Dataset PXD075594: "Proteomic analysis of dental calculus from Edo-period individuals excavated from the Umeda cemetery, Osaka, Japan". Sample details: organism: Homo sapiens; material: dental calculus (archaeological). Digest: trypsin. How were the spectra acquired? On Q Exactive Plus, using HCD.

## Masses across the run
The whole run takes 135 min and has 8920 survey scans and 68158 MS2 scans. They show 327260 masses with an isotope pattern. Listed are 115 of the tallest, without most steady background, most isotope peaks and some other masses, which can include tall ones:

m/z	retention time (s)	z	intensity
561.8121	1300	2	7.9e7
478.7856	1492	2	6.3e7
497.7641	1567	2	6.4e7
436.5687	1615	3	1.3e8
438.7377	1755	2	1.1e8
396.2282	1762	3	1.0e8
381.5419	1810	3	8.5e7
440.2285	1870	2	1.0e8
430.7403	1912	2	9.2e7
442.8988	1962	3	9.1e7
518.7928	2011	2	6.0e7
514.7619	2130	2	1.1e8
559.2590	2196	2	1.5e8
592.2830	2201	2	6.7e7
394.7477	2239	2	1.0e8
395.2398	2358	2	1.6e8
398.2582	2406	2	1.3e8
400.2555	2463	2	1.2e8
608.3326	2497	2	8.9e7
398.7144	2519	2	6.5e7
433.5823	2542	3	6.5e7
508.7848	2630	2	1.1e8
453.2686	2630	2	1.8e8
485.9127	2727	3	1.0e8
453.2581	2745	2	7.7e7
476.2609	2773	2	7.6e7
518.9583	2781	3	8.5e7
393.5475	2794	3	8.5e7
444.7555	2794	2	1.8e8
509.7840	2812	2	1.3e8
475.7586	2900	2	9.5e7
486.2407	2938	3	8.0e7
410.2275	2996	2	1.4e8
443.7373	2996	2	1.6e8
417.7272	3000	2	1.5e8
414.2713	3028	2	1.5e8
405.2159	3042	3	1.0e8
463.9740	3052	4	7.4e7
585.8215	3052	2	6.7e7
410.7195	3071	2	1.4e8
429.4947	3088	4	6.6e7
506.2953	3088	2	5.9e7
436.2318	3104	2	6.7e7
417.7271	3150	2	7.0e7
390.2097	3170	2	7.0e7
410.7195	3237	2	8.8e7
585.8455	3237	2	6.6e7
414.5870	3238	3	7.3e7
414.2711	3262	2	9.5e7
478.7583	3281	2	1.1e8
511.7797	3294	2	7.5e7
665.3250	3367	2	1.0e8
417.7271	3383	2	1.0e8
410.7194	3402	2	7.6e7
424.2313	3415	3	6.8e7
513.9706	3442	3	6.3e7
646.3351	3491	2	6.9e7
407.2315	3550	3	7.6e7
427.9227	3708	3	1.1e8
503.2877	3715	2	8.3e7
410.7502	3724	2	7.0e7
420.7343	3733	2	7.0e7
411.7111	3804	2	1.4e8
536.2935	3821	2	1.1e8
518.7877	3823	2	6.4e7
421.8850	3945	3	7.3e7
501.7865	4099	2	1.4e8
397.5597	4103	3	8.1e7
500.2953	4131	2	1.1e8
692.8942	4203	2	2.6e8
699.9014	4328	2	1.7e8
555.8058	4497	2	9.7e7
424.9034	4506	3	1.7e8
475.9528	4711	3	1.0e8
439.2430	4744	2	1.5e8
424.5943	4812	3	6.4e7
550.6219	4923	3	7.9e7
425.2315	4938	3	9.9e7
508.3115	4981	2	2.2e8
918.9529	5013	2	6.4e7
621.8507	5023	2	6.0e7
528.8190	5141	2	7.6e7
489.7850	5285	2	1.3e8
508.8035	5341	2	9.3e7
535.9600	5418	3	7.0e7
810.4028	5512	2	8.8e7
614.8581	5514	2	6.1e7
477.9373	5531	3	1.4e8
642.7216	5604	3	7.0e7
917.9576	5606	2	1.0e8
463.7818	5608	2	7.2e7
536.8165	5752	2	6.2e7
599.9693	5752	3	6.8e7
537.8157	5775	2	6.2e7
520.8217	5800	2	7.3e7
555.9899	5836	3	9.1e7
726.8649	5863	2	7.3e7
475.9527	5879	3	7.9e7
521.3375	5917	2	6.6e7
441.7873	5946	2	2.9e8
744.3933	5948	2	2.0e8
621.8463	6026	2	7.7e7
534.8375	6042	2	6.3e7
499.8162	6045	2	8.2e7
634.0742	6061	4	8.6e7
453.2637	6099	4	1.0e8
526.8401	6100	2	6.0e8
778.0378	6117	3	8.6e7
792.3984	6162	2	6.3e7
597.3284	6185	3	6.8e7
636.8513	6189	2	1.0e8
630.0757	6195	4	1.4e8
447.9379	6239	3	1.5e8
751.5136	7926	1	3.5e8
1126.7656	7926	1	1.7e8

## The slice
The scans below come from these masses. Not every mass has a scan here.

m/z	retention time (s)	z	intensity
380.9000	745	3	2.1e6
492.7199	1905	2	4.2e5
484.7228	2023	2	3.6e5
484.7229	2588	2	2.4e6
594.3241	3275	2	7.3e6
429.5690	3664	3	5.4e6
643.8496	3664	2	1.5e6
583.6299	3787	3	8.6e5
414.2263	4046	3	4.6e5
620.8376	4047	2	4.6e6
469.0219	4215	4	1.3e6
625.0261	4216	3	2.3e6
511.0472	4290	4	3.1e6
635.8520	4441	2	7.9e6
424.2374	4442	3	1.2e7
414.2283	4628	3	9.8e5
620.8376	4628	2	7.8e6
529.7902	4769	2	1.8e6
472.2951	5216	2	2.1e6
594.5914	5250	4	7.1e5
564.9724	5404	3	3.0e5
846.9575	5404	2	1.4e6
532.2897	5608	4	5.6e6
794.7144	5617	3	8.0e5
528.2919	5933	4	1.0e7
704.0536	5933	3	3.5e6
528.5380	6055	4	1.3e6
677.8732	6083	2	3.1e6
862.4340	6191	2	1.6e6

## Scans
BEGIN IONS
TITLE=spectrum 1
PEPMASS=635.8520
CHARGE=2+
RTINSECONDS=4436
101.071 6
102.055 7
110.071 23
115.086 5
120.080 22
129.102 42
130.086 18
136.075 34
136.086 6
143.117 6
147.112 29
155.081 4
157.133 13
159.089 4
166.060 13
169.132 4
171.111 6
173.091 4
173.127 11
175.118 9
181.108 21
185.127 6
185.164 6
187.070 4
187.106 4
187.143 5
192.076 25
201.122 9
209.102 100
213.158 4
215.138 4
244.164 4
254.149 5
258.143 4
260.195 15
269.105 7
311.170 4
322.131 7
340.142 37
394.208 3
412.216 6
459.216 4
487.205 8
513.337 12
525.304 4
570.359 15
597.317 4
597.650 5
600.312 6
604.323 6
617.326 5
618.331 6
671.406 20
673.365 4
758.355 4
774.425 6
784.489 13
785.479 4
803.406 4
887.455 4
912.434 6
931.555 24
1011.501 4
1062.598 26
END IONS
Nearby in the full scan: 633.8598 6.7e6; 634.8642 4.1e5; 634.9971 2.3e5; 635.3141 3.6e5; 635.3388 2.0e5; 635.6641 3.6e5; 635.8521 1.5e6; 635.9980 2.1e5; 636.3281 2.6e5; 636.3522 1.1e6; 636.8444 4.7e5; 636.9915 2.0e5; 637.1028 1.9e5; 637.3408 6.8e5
Peak labels: y(1) 147.11, y(2) 260.20, y(5) 513.34, y(6) 570.36, y(7) 671.41, y(8) 784.49, y(9) 931.56, y(10) 1062.60, b(2) 209.10, b(3) 340.14, b(4) 487.21, b(7) 758.36, b(9) 912.43, b(10) 1011.50, y(1)-H2O 129.10, y(1)-NH3 130.09, b(3)-H2O 322.13, a(2) 181.11, a(4) 459.22, int GP 155.08, int VI-CO 185.16, int IT-CO 187.14, int VI 213.16, int IT 215.14, int PGV 254.15, int HM 269.11, int GPGV 311.17, H immonium 110.07, F immonium 120.08
Best candidate: AHMFITGPGVIK, 99%

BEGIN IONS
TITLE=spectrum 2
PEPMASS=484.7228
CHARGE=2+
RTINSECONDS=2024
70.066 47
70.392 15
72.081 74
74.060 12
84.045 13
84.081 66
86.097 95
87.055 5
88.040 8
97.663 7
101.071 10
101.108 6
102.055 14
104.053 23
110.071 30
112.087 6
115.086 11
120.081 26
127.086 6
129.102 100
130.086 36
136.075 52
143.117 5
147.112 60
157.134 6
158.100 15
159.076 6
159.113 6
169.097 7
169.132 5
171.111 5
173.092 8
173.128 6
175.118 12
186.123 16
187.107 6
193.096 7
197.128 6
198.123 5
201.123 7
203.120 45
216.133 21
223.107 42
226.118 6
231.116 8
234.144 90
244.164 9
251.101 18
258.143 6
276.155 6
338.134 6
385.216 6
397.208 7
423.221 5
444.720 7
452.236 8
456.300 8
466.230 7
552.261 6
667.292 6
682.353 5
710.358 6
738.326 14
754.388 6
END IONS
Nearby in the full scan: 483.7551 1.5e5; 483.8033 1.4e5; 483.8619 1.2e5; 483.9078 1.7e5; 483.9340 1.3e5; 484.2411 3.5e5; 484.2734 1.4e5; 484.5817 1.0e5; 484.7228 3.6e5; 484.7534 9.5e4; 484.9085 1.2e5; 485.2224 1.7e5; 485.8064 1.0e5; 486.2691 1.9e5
Peak labels: y(1) 147.11, y(2) 276.16, y(3) 423.22, y(4) 552.26, y(5) 667.29, y(6) 738.33, b(2) 231.12, y(1)-H2O 129.10, y(1)-NH3 130.09, y(2)-H2O 258.14, a(2) 203.12, V immonium 72.08, E-H2O immonium 84.05, K-NH3 immonium 84.08, D immonium 88.04, K immonium 101.11, E immonium 102.06, M immonium 104.05, F immonium 120.08
Best candidate: MVADEFEK, 99%

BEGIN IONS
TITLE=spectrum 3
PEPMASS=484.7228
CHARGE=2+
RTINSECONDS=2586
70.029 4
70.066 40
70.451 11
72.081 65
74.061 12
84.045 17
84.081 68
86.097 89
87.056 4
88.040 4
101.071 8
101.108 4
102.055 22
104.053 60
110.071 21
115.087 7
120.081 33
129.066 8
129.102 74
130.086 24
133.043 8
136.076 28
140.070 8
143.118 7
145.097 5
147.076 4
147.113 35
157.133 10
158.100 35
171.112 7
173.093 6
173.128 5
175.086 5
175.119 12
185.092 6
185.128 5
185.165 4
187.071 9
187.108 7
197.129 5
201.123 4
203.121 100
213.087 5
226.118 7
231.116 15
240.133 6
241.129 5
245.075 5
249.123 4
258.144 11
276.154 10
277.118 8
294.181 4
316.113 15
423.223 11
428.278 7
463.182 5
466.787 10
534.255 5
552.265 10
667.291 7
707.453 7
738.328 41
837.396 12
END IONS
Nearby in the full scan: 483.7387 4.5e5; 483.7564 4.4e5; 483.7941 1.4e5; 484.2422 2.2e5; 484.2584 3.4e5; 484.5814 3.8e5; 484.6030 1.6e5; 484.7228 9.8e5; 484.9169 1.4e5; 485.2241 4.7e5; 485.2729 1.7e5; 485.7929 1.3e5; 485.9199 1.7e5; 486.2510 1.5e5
Same precursor as scan 2, but 9 min later. Recurring here: that scan's b(2), y(1), y(2), y(3), y(4), y(5) and y(6).
Peak labels: y(1) 147.11, y(2) 276.15, y(3) 423.22, y(4) 552.27, y(5) 667.29, y(6) 738.33, y(7) 837.40, b(2) 231.12, y(1)-H2O 129.10, y(1)-NH3 130.09, y(2)-H2O 258.14, y(4)-H2O 534.26, a(2) 203.12, int VA-CO 143.12, int VA 171.11, int AD 187.07, int DE 245.08, int EF-CO 249.12, int EF 277.12, int ADE 316.11, int ADEF 463.18, V immonium 72.08, E-H2O immonium 84.05, K-NH3 immonium 84.08, D immonium 88.04, K immonium 101.11, E immonium 102.06, M immonium 104.05, F immonium 120.08
Best candidate: MVADEFEK, 99%

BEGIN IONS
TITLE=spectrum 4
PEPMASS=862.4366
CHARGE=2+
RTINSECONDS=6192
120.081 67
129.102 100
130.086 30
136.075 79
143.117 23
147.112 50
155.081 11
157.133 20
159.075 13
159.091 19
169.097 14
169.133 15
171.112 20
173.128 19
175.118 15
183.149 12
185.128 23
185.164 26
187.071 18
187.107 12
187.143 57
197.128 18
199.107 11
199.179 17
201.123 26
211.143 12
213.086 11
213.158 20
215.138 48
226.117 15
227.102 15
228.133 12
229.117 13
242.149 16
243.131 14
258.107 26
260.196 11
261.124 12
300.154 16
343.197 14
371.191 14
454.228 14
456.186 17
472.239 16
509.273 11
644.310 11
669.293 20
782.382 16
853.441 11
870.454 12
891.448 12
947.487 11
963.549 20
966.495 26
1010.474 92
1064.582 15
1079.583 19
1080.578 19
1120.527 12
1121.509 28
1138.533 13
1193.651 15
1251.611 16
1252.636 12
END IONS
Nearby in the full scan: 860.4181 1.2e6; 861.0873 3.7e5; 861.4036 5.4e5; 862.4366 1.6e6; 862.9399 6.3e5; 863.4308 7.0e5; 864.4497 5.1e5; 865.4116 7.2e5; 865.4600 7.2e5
Peak labels: y(1) 147.11, y(5) 509.27, y(6) 669.29, y(7) 782.38, y(9) 1010.47, y(10) 1138.53, y(11) 1251.61, b(2) 215.14, b(4) 343.20, b(5) 472.24, y(1)-H2O 129.10, y(1)-NH3 130.09, y(10)-H2O 1120.53, y(10)-NH3 1121.51, b(2)-H2O 197.13, b(5)-H2O 454.23, a(2) 187.14, int LAG 242.15, int AGE 258.11, int GEI 300.15, int EIQ 371.19, F immonium 120.08
Best candidate: TLAGEIQPMLC[Carbamidomethyl]GSAFK via the M+1 peak, 99%

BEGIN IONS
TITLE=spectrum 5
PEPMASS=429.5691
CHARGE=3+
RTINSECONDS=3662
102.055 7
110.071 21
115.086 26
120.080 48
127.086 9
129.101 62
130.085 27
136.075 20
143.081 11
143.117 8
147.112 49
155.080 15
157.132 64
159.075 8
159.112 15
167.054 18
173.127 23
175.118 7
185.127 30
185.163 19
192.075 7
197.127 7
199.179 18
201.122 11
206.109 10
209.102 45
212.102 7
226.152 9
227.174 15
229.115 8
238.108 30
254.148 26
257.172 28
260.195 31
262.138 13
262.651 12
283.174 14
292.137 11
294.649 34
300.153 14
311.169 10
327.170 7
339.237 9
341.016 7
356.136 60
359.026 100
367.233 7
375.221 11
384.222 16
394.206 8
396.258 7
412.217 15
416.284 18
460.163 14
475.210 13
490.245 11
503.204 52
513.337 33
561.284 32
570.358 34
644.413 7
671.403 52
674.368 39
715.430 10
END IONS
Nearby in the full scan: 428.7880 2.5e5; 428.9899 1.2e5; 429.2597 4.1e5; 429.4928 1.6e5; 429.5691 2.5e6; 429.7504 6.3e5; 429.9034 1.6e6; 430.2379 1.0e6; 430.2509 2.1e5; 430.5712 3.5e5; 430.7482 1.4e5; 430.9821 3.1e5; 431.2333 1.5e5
Against scan 1, this peptide measures about 16.00 Da heavier. The peaks in common include that scan's b(2), y(1), y(2), y(5), y(6) and y(7). Moved by the same mass: scan 1's b(3) to 356.14, b(4) to 503.20.
Peak labels: y(1) 147.11, y(2) 260.20, y(4) 416.28, y(5) 513.34, y(5)^2 257.17, y(6) 570.36, y(7) 671.40, b(2) 209.10, b(3) 356.14, b(4) 503.20, y(1)-H2O 129.10, y(1)-NH3 130.09, b(3)-CH4SO 292.14, a(4) 475.21, int GPG 212.10, int PGV 254.15, int GPGV 311.17, int PGVI 367.23, H immonium 110.07, F immonium 120.08
Best candidate: AHM[Oxidation]FITGPGVIK, 99%

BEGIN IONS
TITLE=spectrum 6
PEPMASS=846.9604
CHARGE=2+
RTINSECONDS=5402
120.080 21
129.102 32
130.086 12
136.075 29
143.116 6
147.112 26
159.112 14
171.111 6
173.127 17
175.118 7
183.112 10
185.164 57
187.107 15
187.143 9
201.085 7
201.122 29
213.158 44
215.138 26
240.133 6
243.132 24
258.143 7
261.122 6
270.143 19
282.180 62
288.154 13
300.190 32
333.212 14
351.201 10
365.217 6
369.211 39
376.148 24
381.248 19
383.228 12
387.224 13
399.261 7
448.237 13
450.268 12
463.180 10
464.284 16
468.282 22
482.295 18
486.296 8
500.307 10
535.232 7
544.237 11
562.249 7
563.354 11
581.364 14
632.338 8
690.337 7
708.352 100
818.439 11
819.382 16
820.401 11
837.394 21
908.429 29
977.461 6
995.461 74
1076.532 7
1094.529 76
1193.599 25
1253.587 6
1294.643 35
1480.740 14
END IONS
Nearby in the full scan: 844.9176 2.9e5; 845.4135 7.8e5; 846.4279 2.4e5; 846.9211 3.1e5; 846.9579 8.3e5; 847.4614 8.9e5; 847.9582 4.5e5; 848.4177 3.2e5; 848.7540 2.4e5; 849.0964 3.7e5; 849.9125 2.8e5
Peak labels: y(1) 147.11, y(3) 333.21, y(4) 448.24, y(6) 708.35, y(7) 837.39, y(8) 908.43, y(9) 995.46, y(10) 1094.53, y(11) 1193.60, y(12) 1294.64, y(14) 1480.74, b(2) 213.16, b(3) 300.19, b(4) 399.26, b(5) 500.31, y(1)-H2O 129.10, y(1)-NH3 130.09, y(6)-H2O 690.34, y(7)-H2O 819.38, b(3)-H2O 282.18, b(4)-H2O 381.25, b(5)-H2O 482.30, b(6)-H2O 581.36, a(2) 185.16, int SV-CO 159.11, int IS-CO 173.13, int IS-H2O 183.11, int SV 187.11, int AE 201.09, int IS 201.12, int VSA-H2O 240.13, int VSA 258.14, int PY 261.12, int SVT-H2O 270.14, int SVT 288.15, int PYD 376.15, int SVTV 387.22, int PYDS 463.18, int PYDSV 562.25, Y immonium 136.08
Best candidate: VISVTVVSAEPYDSVK, 99%

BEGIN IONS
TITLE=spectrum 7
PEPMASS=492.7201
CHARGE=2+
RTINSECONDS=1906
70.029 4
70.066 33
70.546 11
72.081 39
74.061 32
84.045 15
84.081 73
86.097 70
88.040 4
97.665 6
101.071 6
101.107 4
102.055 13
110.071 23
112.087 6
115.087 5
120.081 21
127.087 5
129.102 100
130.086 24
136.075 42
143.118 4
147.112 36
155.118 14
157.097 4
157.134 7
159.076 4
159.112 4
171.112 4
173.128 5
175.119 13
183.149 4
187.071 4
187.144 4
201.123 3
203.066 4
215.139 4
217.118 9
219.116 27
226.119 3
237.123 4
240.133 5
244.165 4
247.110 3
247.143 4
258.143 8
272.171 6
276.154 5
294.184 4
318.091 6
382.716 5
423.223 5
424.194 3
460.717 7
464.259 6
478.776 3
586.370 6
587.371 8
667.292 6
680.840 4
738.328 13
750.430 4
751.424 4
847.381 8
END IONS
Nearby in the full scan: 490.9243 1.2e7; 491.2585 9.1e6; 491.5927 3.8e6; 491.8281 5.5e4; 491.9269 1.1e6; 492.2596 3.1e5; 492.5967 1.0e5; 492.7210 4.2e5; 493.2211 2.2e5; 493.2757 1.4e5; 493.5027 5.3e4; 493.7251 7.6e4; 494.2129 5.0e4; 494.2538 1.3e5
Against scan 2, this peptide measures about 15.99 Da heavier. Shared peaks include that scan's y(1), y(2), y(3), y(5) and y(6). Moved by the same mass: that scan's b(2) to 247.11.
Peak labels: y(1) 147.11, y(2) 276.15, y(3) 423.22, y(5) 667.29, y(6) 738.33, b(2) 247.11, y(1)-H2O 129.10, y(1)-NH3 130.09, y(2)-H2O 258.14, a(2) 219.12, p-CH4SO^2 460.72, V immonium 72.08, E-H2O immonium 84.05, K-NH3 immonium 84.08, D immonium 88.04, K immonium 101.11, E immonium 102.06, F immonium 120.08
Best candidate: M[Oxidation]VADEFEK, 99%

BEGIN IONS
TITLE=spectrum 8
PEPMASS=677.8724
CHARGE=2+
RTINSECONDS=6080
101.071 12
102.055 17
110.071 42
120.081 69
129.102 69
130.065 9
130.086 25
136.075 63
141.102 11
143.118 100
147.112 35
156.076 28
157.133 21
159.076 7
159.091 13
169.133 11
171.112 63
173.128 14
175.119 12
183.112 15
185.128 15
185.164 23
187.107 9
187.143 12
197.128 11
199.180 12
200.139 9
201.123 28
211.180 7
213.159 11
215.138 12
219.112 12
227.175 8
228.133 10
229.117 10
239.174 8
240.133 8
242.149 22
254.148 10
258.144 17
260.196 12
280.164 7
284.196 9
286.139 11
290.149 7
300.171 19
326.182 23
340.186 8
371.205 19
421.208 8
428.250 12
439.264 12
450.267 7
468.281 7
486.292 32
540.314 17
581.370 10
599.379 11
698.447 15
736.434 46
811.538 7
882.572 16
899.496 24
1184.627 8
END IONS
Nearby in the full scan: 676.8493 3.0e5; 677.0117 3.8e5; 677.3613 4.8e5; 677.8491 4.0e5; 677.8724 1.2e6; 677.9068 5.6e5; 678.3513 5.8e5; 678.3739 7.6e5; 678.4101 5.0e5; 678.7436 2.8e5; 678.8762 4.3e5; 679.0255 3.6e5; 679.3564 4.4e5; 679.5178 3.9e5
Peak labels: y(1) 156.08, y(3) 326.18, y(4) 439.26, y(5) 540.31, y(7) 736.43, y(8) 899.50, y(11) 1184.63, b(2) 171.11, b(3) 228.13, a(2) 143.12, a(3) 200.14, int IGL 284.20, int GDL 286.14, int PVTIG 468.28, H immonium 110.07, Y immonium 136.08
Best candidate: AVGDLYPVTIGLH, 99%

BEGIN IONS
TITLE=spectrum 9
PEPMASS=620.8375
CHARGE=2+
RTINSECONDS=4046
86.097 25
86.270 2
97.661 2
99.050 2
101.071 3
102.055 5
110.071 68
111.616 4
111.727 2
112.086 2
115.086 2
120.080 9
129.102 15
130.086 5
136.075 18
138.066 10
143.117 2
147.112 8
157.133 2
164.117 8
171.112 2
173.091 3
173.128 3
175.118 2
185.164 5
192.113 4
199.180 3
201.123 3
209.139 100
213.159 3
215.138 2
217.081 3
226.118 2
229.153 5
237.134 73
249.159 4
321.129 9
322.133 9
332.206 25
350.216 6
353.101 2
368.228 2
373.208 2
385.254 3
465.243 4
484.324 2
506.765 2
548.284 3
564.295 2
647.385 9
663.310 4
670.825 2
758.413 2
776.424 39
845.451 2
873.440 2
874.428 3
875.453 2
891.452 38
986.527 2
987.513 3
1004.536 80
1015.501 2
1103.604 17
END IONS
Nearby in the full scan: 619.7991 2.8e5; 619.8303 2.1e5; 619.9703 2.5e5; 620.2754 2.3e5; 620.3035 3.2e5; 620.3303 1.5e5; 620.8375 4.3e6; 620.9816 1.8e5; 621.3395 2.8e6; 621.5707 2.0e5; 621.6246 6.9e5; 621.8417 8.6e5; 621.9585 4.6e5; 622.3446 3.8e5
Peak labels: y(2) 229.15, y(3) 385.25, y(4) 484.32, y(5) 647.39, y(6) 776.42, y(7) 891.45, y(8) 1004.54, y(9) 1103.60, b(2) 237.13, b(3) 350.22, b(4) 465.24, b(8)^2 506.77, y(3)-NH3 368.23, y(6)-H2O 758.41, y(7)-H2O 873.44, y(7)-NH3 874.43, y(8)-H2O 986.53, y(8)-NH3 987.51, b(3)-H2O 332.21, a(2) 209.14, int VL-CO 185.16, int VL 213.16, int EYVR 548.28, L/I immonium 86.10, E immonium 102.06, H immonium 110.07, R-NH3 immonium 112.09, Y immonium 136.08
Best candidate: HVLDEYVRPL, 99%

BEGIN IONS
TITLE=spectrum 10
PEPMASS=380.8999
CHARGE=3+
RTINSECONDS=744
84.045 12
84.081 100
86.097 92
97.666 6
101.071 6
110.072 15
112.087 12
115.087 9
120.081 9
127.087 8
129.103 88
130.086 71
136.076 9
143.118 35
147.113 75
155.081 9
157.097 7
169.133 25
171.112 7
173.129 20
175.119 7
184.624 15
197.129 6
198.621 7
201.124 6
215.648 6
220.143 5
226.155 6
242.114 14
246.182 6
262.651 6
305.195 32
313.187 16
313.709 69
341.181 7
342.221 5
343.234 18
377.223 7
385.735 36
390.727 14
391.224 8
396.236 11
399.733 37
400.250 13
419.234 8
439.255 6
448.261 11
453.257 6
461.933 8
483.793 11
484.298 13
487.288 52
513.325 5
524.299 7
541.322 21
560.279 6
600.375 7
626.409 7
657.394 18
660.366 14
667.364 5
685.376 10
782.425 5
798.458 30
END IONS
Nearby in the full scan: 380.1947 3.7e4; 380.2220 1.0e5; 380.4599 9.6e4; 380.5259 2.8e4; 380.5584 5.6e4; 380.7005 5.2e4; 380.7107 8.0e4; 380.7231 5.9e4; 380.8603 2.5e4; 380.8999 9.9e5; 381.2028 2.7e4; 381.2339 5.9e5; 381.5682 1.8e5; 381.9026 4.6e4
Peak labels: y(1) 147.11, y(2) 246.18, y(3) 343.23, y(5) 487.29, y(6) 600.38, y(7) 657.39, b(4) 484.30, b(5) 541.32, b(8) 798.46, b(8)^2 399.73, b(9)^2 448.26, y(1)-H2O 129.10, y(1)-NH3 130.09, y(10)-H2O^2 483.79, b(5)-NH3 524.30, b(5)-NH3^2 262.65, b(8)-H2O^2 390.73, b(8)-NH3^2 391.22, b(9)-H2O^2 439.26, a(5) 513.33, int GP-CO 127.09, int GI-CO 143.12, int GP 155.08, int PV-CO 169.13, int GI 171.11, int IS-CO 173.13, int PV 197.13, int IS 201.12, int SGP 242.11, int SGPV 341.18, Q-NH3 immonium 84.05, K-NH3 immonium 84.08, L/I immonium 86.10, Q immonium 101.07, R-NH3 immonium 112.09
Best candidate: RKAQGISGPVK, 99%

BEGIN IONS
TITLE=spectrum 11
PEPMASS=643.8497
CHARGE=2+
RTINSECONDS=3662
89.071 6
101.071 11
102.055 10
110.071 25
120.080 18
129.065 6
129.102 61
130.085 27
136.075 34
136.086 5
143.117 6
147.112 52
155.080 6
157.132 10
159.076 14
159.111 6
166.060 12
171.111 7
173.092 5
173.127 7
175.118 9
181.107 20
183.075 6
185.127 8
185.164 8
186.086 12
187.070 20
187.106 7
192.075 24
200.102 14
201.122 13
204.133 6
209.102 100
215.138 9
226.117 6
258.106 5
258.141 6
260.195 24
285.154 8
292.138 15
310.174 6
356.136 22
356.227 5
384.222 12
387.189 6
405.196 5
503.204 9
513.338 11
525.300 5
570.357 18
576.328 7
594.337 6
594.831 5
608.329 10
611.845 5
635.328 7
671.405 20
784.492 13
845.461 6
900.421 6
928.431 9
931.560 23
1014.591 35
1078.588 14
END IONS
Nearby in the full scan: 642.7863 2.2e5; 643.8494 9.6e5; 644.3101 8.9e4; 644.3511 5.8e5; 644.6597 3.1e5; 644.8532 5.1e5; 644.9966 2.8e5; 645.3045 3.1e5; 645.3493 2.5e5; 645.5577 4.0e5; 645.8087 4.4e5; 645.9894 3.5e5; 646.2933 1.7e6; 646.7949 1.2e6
Same neutral mass as scan 5, at another charge and at about the same time. The peaks in common include that scan's b(2), b(3), b(4), y(1), y(2), y(5), y(6) and y(7).
Peak labels: y(1) 147.11, y(2) 260.20, y(5) 513.34, y(6) 570.36, y(7) 671.41, y(8) 784.49, y(9) 931.56, y(10) 1078.59, y(11)^2 608.33, b(2) 209.10, b(3) 356.14, b(4) 503.20, b(9) 928.43, y(1)-H2O 129.10, y(1)-NH3 130.09, y(10)-CH4SO 1014.59, y(11)-CH4SO^2 576.33, b(3)-CH4SO 292.14, a(2) 181.11, p-CH4SO^2 611.85, p-NH3^2 635.33, int GP 155.08, int TG 159.08, int IT 215.14, H immonium 110.07, F immonium 120.08
Best candidate: AHM[Oxidation]FITGPGVIK, 99%

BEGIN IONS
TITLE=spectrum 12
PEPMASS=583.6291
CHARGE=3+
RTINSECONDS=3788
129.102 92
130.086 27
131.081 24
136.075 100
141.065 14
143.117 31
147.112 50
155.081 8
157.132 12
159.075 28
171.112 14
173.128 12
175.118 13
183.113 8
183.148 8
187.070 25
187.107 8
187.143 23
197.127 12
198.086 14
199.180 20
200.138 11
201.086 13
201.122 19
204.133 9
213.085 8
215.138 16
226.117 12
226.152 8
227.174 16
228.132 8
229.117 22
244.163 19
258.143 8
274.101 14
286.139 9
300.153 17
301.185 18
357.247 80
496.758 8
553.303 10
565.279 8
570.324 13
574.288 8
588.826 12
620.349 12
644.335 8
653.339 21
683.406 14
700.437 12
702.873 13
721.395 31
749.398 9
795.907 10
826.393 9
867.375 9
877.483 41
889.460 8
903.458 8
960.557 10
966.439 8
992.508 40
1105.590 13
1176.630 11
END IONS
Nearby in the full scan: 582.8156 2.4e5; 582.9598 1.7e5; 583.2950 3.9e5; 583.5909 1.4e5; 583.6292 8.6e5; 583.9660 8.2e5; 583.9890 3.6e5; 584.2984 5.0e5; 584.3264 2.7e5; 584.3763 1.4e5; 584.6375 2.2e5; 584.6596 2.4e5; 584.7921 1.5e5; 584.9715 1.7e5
Peak labels: y(1) 147.11, y(2) 244.16, y(5) 620.35, y(6) 721.40, y(8) 877.48, y(9) 992.51, y(9)^2 496.76, y(10) 1105.59, y(10)^2 553.30, y(11) 1176.63, y(12)^2 653.34, y(13)^2 702.87, y(15)^2 795.91, b(2) 159.08, y(1)-H2O 129.10, y(1)-NH3 130.09, y(2)-H2O 226.15, y(12)-H2O^2 644.34, b(2)-H2O 141.07, b(3)-H2O 198.09, a(2) 131.08, int VT-CO 173.13, int VT-H2O 183.11, int GE 187.07, int EA 201.09, int VT 201.12, int EV 229.12, int GVT 258.14, int SGE 274.10, int GEV 286.14, int VEA 300.15, Y immonium 136.08
Best candidate: ASGEVEAIDGVTGRYPK, 99%

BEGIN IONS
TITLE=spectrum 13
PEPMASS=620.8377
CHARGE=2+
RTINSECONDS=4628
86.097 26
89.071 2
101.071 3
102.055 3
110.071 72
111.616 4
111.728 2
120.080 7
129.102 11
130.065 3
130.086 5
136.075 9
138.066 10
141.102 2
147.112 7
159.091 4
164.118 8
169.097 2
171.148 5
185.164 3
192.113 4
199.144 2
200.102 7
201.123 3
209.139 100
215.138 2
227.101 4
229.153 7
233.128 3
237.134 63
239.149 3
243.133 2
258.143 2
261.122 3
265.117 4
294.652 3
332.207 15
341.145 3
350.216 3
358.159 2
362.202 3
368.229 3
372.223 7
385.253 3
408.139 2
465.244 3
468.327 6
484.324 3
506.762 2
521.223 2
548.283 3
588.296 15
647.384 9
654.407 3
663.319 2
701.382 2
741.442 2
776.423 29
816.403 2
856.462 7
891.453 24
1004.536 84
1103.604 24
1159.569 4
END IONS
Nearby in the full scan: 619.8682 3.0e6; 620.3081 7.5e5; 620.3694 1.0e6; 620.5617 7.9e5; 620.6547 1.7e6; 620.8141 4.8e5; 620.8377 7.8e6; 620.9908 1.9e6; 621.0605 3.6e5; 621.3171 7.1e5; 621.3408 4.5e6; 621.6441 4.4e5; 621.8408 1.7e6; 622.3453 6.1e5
The same precursor as scan 9, but 10 min later. The peaks in common include scan 9's y(2), y(3), y(4), y(5), y(6), y(7), y(8) and y(9).
Peak labels: y(2) 229.15, y(3) 385.25, y(4) 484.32, y(5) 647.38, y(6) 776.42, y(7) 891.45, y(8) 1004.54, y(9) 1103.60, b(2) 237.13, b(3) 350.22, b(4) 465.24, b(8)^2 506.76, y(3)-NH3 368.23, b(3)-H2O 332.21, a(2) 209.14, int LDE 358.16, int DEY 408.14, int LDEY 521.22, int EYVR 548.28, L/I immonium 86.10, E immonium 102.06, H immonium 110.07, Y immonium 136.08
Best candidate: HVLDEYVRPL, 99%

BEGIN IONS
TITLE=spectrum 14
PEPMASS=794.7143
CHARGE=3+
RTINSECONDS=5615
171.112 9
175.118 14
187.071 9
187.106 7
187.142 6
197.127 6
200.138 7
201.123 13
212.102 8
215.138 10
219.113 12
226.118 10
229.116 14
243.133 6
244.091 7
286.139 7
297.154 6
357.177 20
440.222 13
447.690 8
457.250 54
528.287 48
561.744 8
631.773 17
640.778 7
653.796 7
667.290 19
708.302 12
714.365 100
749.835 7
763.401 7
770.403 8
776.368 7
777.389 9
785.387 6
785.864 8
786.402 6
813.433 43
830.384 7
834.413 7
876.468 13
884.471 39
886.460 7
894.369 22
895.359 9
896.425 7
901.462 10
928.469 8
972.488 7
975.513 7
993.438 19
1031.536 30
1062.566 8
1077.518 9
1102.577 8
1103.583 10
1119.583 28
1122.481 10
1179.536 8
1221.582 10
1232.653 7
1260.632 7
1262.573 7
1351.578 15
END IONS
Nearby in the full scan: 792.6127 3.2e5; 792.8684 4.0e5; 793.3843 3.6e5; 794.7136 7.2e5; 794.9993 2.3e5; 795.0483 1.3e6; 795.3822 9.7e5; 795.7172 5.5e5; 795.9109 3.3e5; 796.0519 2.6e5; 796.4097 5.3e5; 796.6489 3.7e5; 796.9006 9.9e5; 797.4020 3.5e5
Peak labels: y(1) 175.12, y(4) 457.25, y(5) 528.29, y(6) 714.37, y(7) 813.43, y(8) 884.47, y(9) 1031.54, y(10) 1102.58, y(12) 1260.63, b(6) 708.30, b(8) 894.37, b(8)^2 447.69, b(9) 993.44, b(10) 1122.48, b(10)^2 561.74, b(12)^2 640.78, b(13) 1351.58, b(14)^2 749.84, y(4)-NH3 440.22, b(12)-H2O^2 631.77, b(13)-H2O^2 667.29, int AV 171.11, int GE 187.07, int EV-CO 201.12, int PN 212.10, int AF 219.11, int EV 229.12, int GEV 286.14, y(10) 13C 1103.58
Best candidate: RYSGPM[Oxidation]GEVEGTAFAVWAPNAR, 99%

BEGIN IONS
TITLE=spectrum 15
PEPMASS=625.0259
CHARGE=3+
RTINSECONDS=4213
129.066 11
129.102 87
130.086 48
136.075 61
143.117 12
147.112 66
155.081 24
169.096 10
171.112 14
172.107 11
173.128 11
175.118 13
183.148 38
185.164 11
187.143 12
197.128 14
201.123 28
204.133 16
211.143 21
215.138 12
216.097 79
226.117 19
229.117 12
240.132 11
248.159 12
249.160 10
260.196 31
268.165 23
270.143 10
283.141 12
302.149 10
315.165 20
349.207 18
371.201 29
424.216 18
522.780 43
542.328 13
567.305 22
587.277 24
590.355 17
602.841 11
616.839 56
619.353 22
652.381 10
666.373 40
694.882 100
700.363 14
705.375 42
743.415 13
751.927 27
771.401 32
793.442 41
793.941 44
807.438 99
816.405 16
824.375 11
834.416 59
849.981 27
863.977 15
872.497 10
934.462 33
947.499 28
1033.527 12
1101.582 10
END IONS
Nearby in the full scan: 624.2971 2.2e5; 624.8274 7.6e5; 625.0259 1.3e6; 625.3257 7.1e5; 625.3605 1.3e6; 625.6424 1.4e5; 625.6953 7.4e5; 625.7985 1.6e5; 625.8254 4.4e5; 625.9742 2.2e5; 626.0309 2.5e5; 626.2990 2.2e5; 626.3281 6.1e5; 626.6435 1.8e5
Peak labels: y(1) 147.11, y(2) 260.20, y(5) 542.33, b(3) 371.20, b(7) 834.42, b(10)^2 567.31, b(11)^2 616.84, b(12)^2 666.37, b(13)^2 694.88, b(14)^2 743.42, b(15)^2 807.44, b(16)^2 863.98, y(1)-H2O 129.10, y(1)-NH3 130.09, y(16)-H2O^2 849.98, b(5)-H2O^2 302.15, b(7)-H2O 816.41, p-NH3^3 619.35, int GP 155.08, int PQ 226.12, int GPQ 283.14, Y immonium 136.08
Best candidate: RVDYSGRSVIVVGPQLK, 99%

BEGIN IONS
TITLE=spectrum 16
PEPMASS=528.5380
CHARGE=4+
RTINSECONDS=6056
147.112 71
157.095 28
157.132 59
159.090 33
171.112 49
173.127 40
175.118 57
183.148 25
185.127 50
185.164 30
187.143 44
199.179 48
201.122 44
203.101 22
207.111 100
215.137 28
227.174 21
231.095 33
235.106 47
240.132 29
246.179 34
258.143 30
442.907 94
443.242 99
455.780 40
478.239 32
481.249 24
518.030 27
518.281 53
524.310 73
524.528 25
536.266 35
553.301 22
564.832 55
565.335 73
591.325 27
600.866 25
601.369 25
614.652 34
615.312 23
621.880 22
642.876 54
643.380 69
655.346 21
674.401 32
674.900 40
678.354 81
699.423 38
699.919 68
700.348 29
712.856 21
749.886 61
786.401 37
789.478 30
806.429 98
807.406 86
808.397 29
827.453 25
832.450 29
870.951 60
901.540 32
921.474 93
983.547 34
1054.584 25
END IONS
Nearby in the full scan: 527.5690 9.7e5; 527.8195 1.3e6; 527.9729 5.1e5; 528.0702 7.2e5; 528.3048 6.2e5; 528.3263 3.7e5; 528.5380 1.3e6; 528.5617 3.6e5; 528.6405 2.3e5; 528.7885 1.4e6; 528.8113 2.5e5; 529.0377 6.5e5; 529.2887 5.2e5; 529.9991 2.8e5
Peak labels: y(1) 175.12, y(4) 478.24, y(5) 591.33, y(6) 678.35, y(7) 807.41, y(12)^2 700.35, y(13)^2 749.89, y(14)^2 806.43, y(15)^2 870.95, y(16)^2 921.47, y(16)^3 614.65, b(2) 171.11, int GVT-H2O 240.13, int GVT 258.14
Best candidate: IGVTELVLRDAHQ[Deamidated]SLMATR, 98%

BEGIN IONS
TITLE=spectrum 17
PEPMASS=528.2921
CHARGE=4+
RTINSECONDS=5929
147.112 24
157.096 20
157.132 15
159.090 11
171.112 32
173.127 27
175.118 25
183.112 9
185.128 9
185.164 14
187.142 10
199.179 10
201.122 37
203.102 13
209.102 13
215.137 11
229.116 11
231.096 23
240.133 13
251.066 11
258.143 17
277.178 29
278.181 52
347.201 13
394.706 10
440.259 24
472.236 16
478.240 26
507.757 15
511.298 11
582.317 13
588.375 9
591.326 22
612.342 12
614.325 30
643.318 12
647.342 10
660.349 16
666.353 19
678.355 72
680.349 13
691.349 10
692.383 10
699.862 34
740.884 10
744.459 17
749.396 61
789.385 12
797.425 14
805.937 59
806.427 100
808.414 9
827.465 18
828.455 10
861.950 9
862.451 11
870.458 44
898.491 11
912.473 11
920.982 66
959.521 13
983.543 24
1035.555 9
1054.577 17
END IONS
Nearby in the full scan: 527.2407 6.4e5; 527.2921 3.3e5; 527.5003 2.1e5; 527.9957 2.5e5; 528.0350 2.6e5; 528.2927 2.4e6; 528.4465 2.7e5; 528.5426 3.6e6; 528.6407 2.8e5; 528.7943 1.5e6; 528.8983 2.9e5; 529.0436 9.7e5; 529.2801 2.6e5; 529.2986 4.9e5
Against scan 16, the neutral mass is about 0.98 Da lighter. Shared peaks include that scan's b(2), y(1), y(4), y(5) and y(6). Shifted by that mass, divided by the ion's charge: scan 16's y(12)^2 to 699.86, y(13)^2 to 749.40, y(14)^2 to 805.94, y(15)^2 to 870.46, y(16)^2 to 920.98.
Peak labels: y(1) 175.12, y(3) 347.20, y(4) 478.24, y(5) 591.33, y(6) 678.36, y(8)^2 472.24, y(9)^2 507.76, y(11)^2 643.32, y(12)^2 699.86, y(13)^2 749.40, y(14)^2 805.94, y(15)^2 870.46, y(16)^2 920.98, y(16)^3 614.33, y(17)^3 647.34, y(18)^3 666.35, b(2) 171.11, y(6)-H2O 660.35, y(7)-NH3 789.39, y(7)-H2O^2 394.71, y(12)-NH3^2 691.35, y(13)-NH3^2 740.88, y(14)-NH3^2 797.43, y(15)-NH3^2 861.95, y(16)-NH3^2 912.47, int GV 157.10, int VT-CO 173.13, int VT-H2O 183.11, int VT 201.12, int TE-CO 203.10, int AH 209.10, int TE 231.10, int GVT-H2O 240.13, int GVT 258.14, y(15)-NH3^2 13C 862.45
Best candidate: IGVTELVLRDAHQSLMATR, 99%

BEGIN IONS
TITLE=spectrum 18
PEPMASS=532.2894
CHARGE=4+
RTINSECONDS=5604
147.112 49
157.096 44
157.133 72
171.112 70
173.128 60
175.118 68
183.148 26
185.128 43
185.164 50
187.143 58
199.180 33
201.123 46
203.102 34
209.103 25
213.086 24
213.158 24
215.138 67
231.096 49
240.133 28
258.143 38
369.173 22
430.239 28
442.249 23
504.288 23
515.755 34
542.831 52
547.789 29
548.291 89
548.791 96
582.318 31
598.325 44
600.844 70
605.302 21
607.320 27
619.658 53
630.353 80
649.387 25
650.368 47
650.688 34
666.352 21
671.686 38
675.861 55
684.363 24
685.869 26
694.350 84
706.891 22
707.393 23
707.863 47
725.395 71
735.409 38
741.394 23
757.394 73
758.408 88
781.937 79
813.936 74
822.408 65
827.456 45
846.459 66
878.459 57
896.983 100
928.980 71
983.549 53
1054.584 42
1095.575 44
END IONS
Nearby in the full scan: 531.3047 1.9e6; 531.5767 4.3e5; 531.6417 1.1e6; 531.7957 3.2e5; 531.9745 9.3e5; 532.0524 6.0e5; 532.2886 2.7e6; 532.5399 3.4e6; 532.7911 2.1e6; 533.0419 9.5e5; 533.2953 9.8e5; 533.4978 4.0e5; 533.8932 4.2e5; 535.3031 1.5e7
Compared with scan 17, this peptide measures about 15.99 Da heavier. Recurring here: scan 17's b(2) and y(1). Shifted by that mass, divided by the ion's charge: scan 17's y(5) to 607.32, y(6) to 694.35, y(9)^2 to 515.76, y(12)^2 to 707.86, y(13)^2 to 757.39.
Peak labels: y(1) 175.12, y(5) 607.32, y(6) 694.35, y(7) 822.41, y(9)^2 515.76, y(12)^2 707.86, y(13)^2 757.39, y(14)^2 813.94, y(15)^2 878.46, y(16)^2 928.98, y(16)^3 619.66, y(18)^3 671.69, b(2) 171.11, y(4)-CH4SO 430.24, y(6)-CH4SO 630.35, y(7)-CH4SO 758.41, y(12)-CH4SO^2 675.86, y(13)-CH4SO^2 725.40, y(14)-CH4SO^2 781.94, y(15)-CH4SO^2 846.46, y(16)-CH4SO^2 896.98, int GVT-H2O 240.13, int GVT 258.14
Best candidate: IGVTELVLRDAHQSLM[Oxidation]ATR, 99%

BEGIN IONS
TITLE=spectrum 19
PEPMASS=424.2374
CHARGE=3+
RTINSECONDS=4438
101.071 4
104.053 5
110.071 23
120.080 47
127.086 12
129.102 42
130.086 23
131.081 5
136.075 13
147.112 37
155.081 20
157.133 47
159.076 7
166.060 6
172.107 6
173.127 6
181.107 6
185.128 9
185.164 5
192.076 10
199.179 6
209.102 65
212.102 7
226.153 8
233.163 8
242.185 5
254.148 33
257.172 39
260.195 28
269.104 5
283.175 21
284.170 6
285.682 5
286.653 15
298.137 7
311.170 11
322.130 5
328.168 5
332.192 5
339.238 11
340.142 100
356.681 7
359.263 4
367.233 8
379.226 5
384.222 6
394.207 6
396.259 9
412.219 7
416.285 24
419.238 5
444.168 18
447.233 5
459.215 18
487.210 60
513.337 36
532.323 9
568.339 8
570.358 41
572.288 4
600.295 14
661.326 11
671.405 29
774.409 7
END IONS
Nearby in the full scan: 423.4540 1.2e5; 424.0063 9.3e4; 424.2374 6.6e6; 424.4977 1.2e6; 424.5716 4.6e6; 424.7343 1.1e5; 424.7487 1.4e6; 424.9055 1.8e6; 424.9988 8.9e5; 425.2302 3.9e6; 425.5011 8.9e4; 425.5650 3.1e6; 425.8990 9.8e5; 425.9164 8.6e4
Same neutral mass as scan 1, in a different charge state and at about the same time. Recurring here: that scan's b(2), b(3), b(4), y(1), y(2), y(5), y(6) and y(7).
Peak labels: y(1) 147.11, y(2) 260.20, y(3) 359.26, y(4) 416.29, y(5) 513.34, y(5)^2 257.17, y(6) 570.36, y(6)^2 285.68, y(7) 671.41, b(2) 209.10, b(3) 340.14, b(4) 487.21, b(5) 600.30, y(1)-H2O 129.10, y(1)-NH3 130.09, y(2)-H2O 242.19, b(3)-H2O 322.13, a(2) 181.11, a(4) 459.22, int GP-CO 127.09, int TG-CO 131.08, int GP 155.08, int TG 159.08, int GPG 212.10, int PGV 254.15, int HM 269.10, int GPGV 311.17, int PGVI 367.23, M immonium 104.05, H immonium 110.07, F immonium 120.08
Best candidate: AHMFITGPGVIK, 99%

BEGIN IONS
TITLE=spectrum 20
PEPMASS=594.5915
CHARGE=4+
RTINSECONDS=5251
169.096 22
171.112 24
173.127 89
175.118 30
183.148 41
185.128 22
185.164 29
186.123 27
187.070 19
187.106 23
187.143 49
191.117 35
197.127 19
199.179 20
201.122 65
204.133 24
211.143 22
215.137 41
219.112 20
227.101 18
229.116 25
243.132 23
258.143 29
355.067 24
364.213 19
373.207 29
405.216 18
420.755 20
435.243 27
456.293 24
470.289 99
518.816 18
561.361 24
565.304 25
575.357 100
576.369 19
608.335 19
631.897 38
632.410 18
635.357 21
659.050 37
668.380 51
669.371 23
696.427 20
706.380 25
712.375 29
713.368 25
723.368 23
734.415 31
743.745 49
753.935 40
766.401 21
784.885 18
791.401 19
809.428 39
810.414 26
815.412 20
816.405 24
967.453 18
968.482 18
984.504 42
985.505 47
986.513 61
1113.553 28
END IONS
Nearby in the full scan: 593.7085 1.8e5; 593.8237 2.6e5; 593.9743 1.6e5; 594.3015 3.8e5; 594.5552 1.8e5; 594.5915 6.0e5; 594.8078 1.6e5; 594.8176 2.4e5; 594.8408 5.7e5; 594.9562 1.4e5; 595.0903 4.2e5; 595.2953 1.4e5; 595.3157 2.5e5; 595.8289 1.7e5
Peak labels: y(3) 373.21, y(3)^2 187.11, y(8)^2 435.24, y(9) 984.50, y(10) 1113.55, b(6)^2 364.21, b(7)^2 420.76, b(8)^2 470.29, b(9)^2 518.82, b(10)^2 575.36, b(11)^2 631.90, b(12)^2 696.43, b(13)^2 753.94, b(17)^3 635.36, b(18)^3 668.38, b(20)^3 743.75, y(2)-H2O 258.14, y(9) 13C 985.51
Best candidate: ARRITELVPLLEDGSRPVPEK, 99%

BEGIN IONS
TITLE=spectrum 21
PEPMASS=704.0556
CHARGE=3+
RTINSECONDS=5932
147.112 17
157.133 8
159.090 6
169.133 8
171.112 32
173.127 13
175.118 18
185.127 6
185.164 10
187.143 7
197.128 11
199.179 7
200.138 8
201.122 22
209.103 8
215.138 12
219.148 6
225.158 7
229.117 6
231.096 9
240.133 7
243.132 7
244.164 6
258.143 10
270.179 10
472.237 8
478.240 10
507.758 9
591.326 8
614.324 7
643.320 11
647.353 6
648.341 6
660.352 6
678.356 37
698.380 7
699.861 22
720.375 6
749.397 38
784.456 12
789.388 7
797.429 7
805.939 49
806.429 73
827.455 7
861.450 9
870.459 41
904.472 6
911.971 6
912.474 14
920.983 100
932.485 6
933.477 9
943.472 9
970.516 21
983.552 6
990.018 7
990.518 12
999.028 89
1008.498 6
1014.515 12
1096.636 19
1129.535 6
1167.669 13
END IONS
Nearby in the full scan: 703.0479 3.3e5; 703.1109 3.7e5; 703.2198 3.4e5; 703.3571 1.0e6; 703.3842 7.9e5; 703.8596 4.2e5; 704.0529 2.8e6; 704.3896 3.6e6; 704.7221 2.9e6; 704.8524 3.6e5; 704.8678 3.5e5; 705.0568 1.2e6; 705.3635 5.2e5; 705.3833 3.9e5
The same neutral mass as scan 17, at another charge and at about the same time. The peaks in common include that scan's y(9)^2, y(11)^2, y(12)^2, y(13)^2, y(14)^2, y(15)^2, y(16)^2 and y(16)^3.
Peak labels: y(1) 175.12, y(4) 478.24, y(5) 591.33, y(6) 678.36, y(8) 943.47, y(8)^2 472.24, y(9) 1014.52, y(9)^2 507.76, y(10) 1129.54, y(11)^2 643.32, y(12)^2 699.86, y(13)^2 749.40, y(14)^2 805.94, y(15)^2 870.46, y(16)^2 920.98, y(16)^3 614.32, y(17)^2 970.52, y(18)^2 999.03, b(2) 171.11, b(3) 270.18, b(10) 1096.64, b(11) 1167.67, y(6)-H2O 660.35, y(7)-NH3 789.39, y(14)-NH3^2 797.43, y(15)-H2O^2 861.45, y(16)-H2O^2 911.97, y(16)-NH3^2 912.47, y(18)-H2O^2 990.02, y(18)-NH3^2 990.52, p-NH3^3 698.38, int VT-CO 173.13, int VT 201.12, int AH 209.10, int EL-CO 215.14, int TE 231.10, int GVT-H2O 240.13, int EL 243.13, int GVT 258.14
Best candidate: IGVTELVLRDAHQSLMATR, 99%

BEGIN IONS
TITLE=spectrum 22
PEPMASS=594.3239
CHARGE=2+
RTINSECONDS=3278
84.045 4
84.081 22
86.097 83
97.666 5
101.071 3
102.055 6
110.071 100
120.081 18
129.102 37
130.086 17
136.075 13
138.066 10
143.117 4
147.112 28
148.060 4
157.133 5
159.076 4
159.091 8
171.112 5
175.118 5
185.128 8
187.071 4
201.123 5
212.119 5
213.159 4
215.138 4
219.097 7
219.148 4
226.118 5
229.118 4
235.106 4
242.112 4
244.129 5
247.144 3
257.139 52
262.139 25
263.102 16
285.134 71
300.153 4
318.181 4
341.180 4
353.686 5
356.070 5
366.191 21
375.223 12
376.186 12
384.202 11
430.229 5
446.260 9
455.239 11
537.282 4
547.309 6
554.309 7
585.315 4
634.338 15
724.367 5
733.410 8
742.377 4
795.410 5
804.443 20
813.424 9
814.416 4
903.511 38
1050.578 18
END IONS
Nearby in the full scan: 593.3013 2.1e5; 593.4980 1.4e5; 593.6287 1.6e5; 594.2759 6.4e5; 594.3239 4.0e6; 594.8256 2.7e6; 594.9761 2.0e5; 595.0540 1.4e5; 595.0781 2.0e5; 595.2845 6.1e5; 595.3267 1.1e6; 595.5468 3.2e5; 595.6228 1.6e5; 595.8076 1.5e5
Peak labels: y(1) 147.11, y(2) 262.14, y(3) 375.22, y(4) 446.26, y(5) 547.31, y(6) 634.34, y(7) 733.41, y(8) 804.44, y(9) 903.51, y(10) 1050.58, b(2) 285.13, b(3) 384.20, b(4) 455.24, b(5) 554.31, b(8) 813.42, y(1)-H2O 129.10, y(1)-NH3 130.09, y(2)-H2O 244.13, b(3)-H2O 366.19, b(8)-H2O 795.41, a(2) 257.14, p-H2O^2 585.32, int VA-CO 143.12, int AL-CO 157.13, int VA 171.11, int AL 185.13, int LD-CO 201.12, int FV-CO 219.15, int LD 229.12, int FV 247.14, int ALD 300.15, int FVA 318.18, K-NH3 immonium 84.08, L/I immonium 86.10, H immonium 110.07, F immonium 120.08
Best candidate: HFVAVSTALDK, 99%

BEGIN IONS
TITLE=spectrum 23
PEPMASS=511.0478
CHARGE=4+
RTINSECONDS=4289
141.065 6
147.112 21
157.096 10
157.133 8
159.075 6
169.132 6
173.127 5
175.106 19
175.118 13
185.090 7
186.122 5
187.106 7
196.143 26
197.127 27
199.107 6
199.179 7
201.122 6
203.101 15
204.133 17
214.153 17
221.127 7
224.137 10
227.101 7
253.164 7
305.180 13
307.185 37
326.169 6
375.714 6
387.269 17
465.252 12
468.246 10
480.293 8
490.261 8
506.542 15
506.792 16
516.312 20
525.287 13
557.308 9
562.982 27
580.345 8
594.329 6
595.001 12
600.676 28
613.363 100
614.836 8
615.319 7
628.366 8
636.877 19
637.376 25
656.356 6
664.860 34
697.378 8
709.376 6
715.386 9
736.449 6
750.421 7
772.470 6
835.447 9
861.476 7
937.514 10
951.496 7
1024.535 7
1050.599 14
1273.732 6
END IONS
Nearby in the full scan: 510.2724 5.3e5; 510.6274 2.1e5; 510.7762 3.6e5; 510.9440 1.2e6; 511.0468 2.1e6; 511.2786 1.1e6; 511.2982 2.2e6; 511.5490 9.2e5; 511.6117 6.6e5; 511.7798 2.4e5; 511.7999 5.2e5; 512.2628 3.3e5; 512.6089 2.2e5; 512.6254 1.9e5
Peak labels: y(1) 175.12, y(3) 387.27, y(4) 516.31, y(5) 613.36, y(5)^2 307.19, y(6) 750.42, y(6)^2 375.71, y(8) 951.50, y(12)^2 709.38, y(13)^3 525.29, y(14)^3 562.98, y(15)^3 600.68, b(2)-H2O 224.14, b(8)-H2O^2 480.29, b(10)-H2O^2 580.35, b(11)-H2O 1273.73, a(2) 214.15, p-H2O^4 506.54, p-NH3^4 506.79, int IS-CO 173.13, int PE-CO 199.11, int IS 201.12, int PE 227.10, int PEV 326.17
Best candidate: QIILRPQQISNHPEVIR, 99%

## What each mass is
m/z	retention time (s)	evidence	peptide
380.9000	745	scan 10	RKAQGISGPVK
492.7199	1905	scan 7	M[Oxidation]VADEFEK
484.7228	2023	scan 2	MVADEFEK
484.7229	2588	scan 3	MVADEFEK
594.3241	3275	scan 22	HFVAVSTALDK
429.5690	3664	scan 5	AHM[Oxidation]FITGPGVIK
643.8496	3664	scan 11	AHM[Oxidation]FITGPGVIK
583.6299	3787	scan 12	ASGEVEAIDGVTGRYPK
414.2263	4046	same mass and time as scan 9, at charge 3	HVLDEYVRPL
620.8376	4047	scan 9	HVLDEYVRPL
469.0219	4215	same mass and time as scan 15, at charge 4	RVDYSGRSVIVVGPQLK
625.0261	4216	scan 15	RVDYSGRSVIVVGPQLK
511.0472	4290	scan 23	QIILRPQQISNHPEVIR
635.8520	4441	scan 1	AHMFITGPGVIK
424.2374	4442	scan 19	AHMFITGPGVIK
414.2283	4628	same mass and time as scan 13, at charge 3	HVLDEYVRPL
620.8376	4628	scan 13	HVLDEYVRPL
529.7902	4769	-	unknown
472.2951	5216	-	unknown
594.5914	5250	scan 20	ARRITELVPLLEDGSRPVPEK
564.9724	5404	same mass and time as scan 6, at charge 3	VISVTVVSAEPYDSVK
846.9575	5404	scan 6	VISVTVVSAEPYDSVK
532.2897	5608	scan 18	IGVTELVLRDAHQSLM[Oxidation]ATR
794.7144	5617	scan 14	RYSGPM[Oxidation]GEVEGTAFAVWAPNAR
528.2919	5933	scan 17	IGVTELVLRDAHQSLMATR
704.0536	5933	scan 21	IGVTELVLRDAHQSLMATR
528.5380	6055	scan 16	IGVTELVLRDAHQ[Deamidated]SLMATR
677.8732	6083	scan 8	AVGDLYPVTIGLH
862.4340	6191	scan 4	TLAGEIQPMLC[Carbamidomethyl]GSAFK via the M+1 peak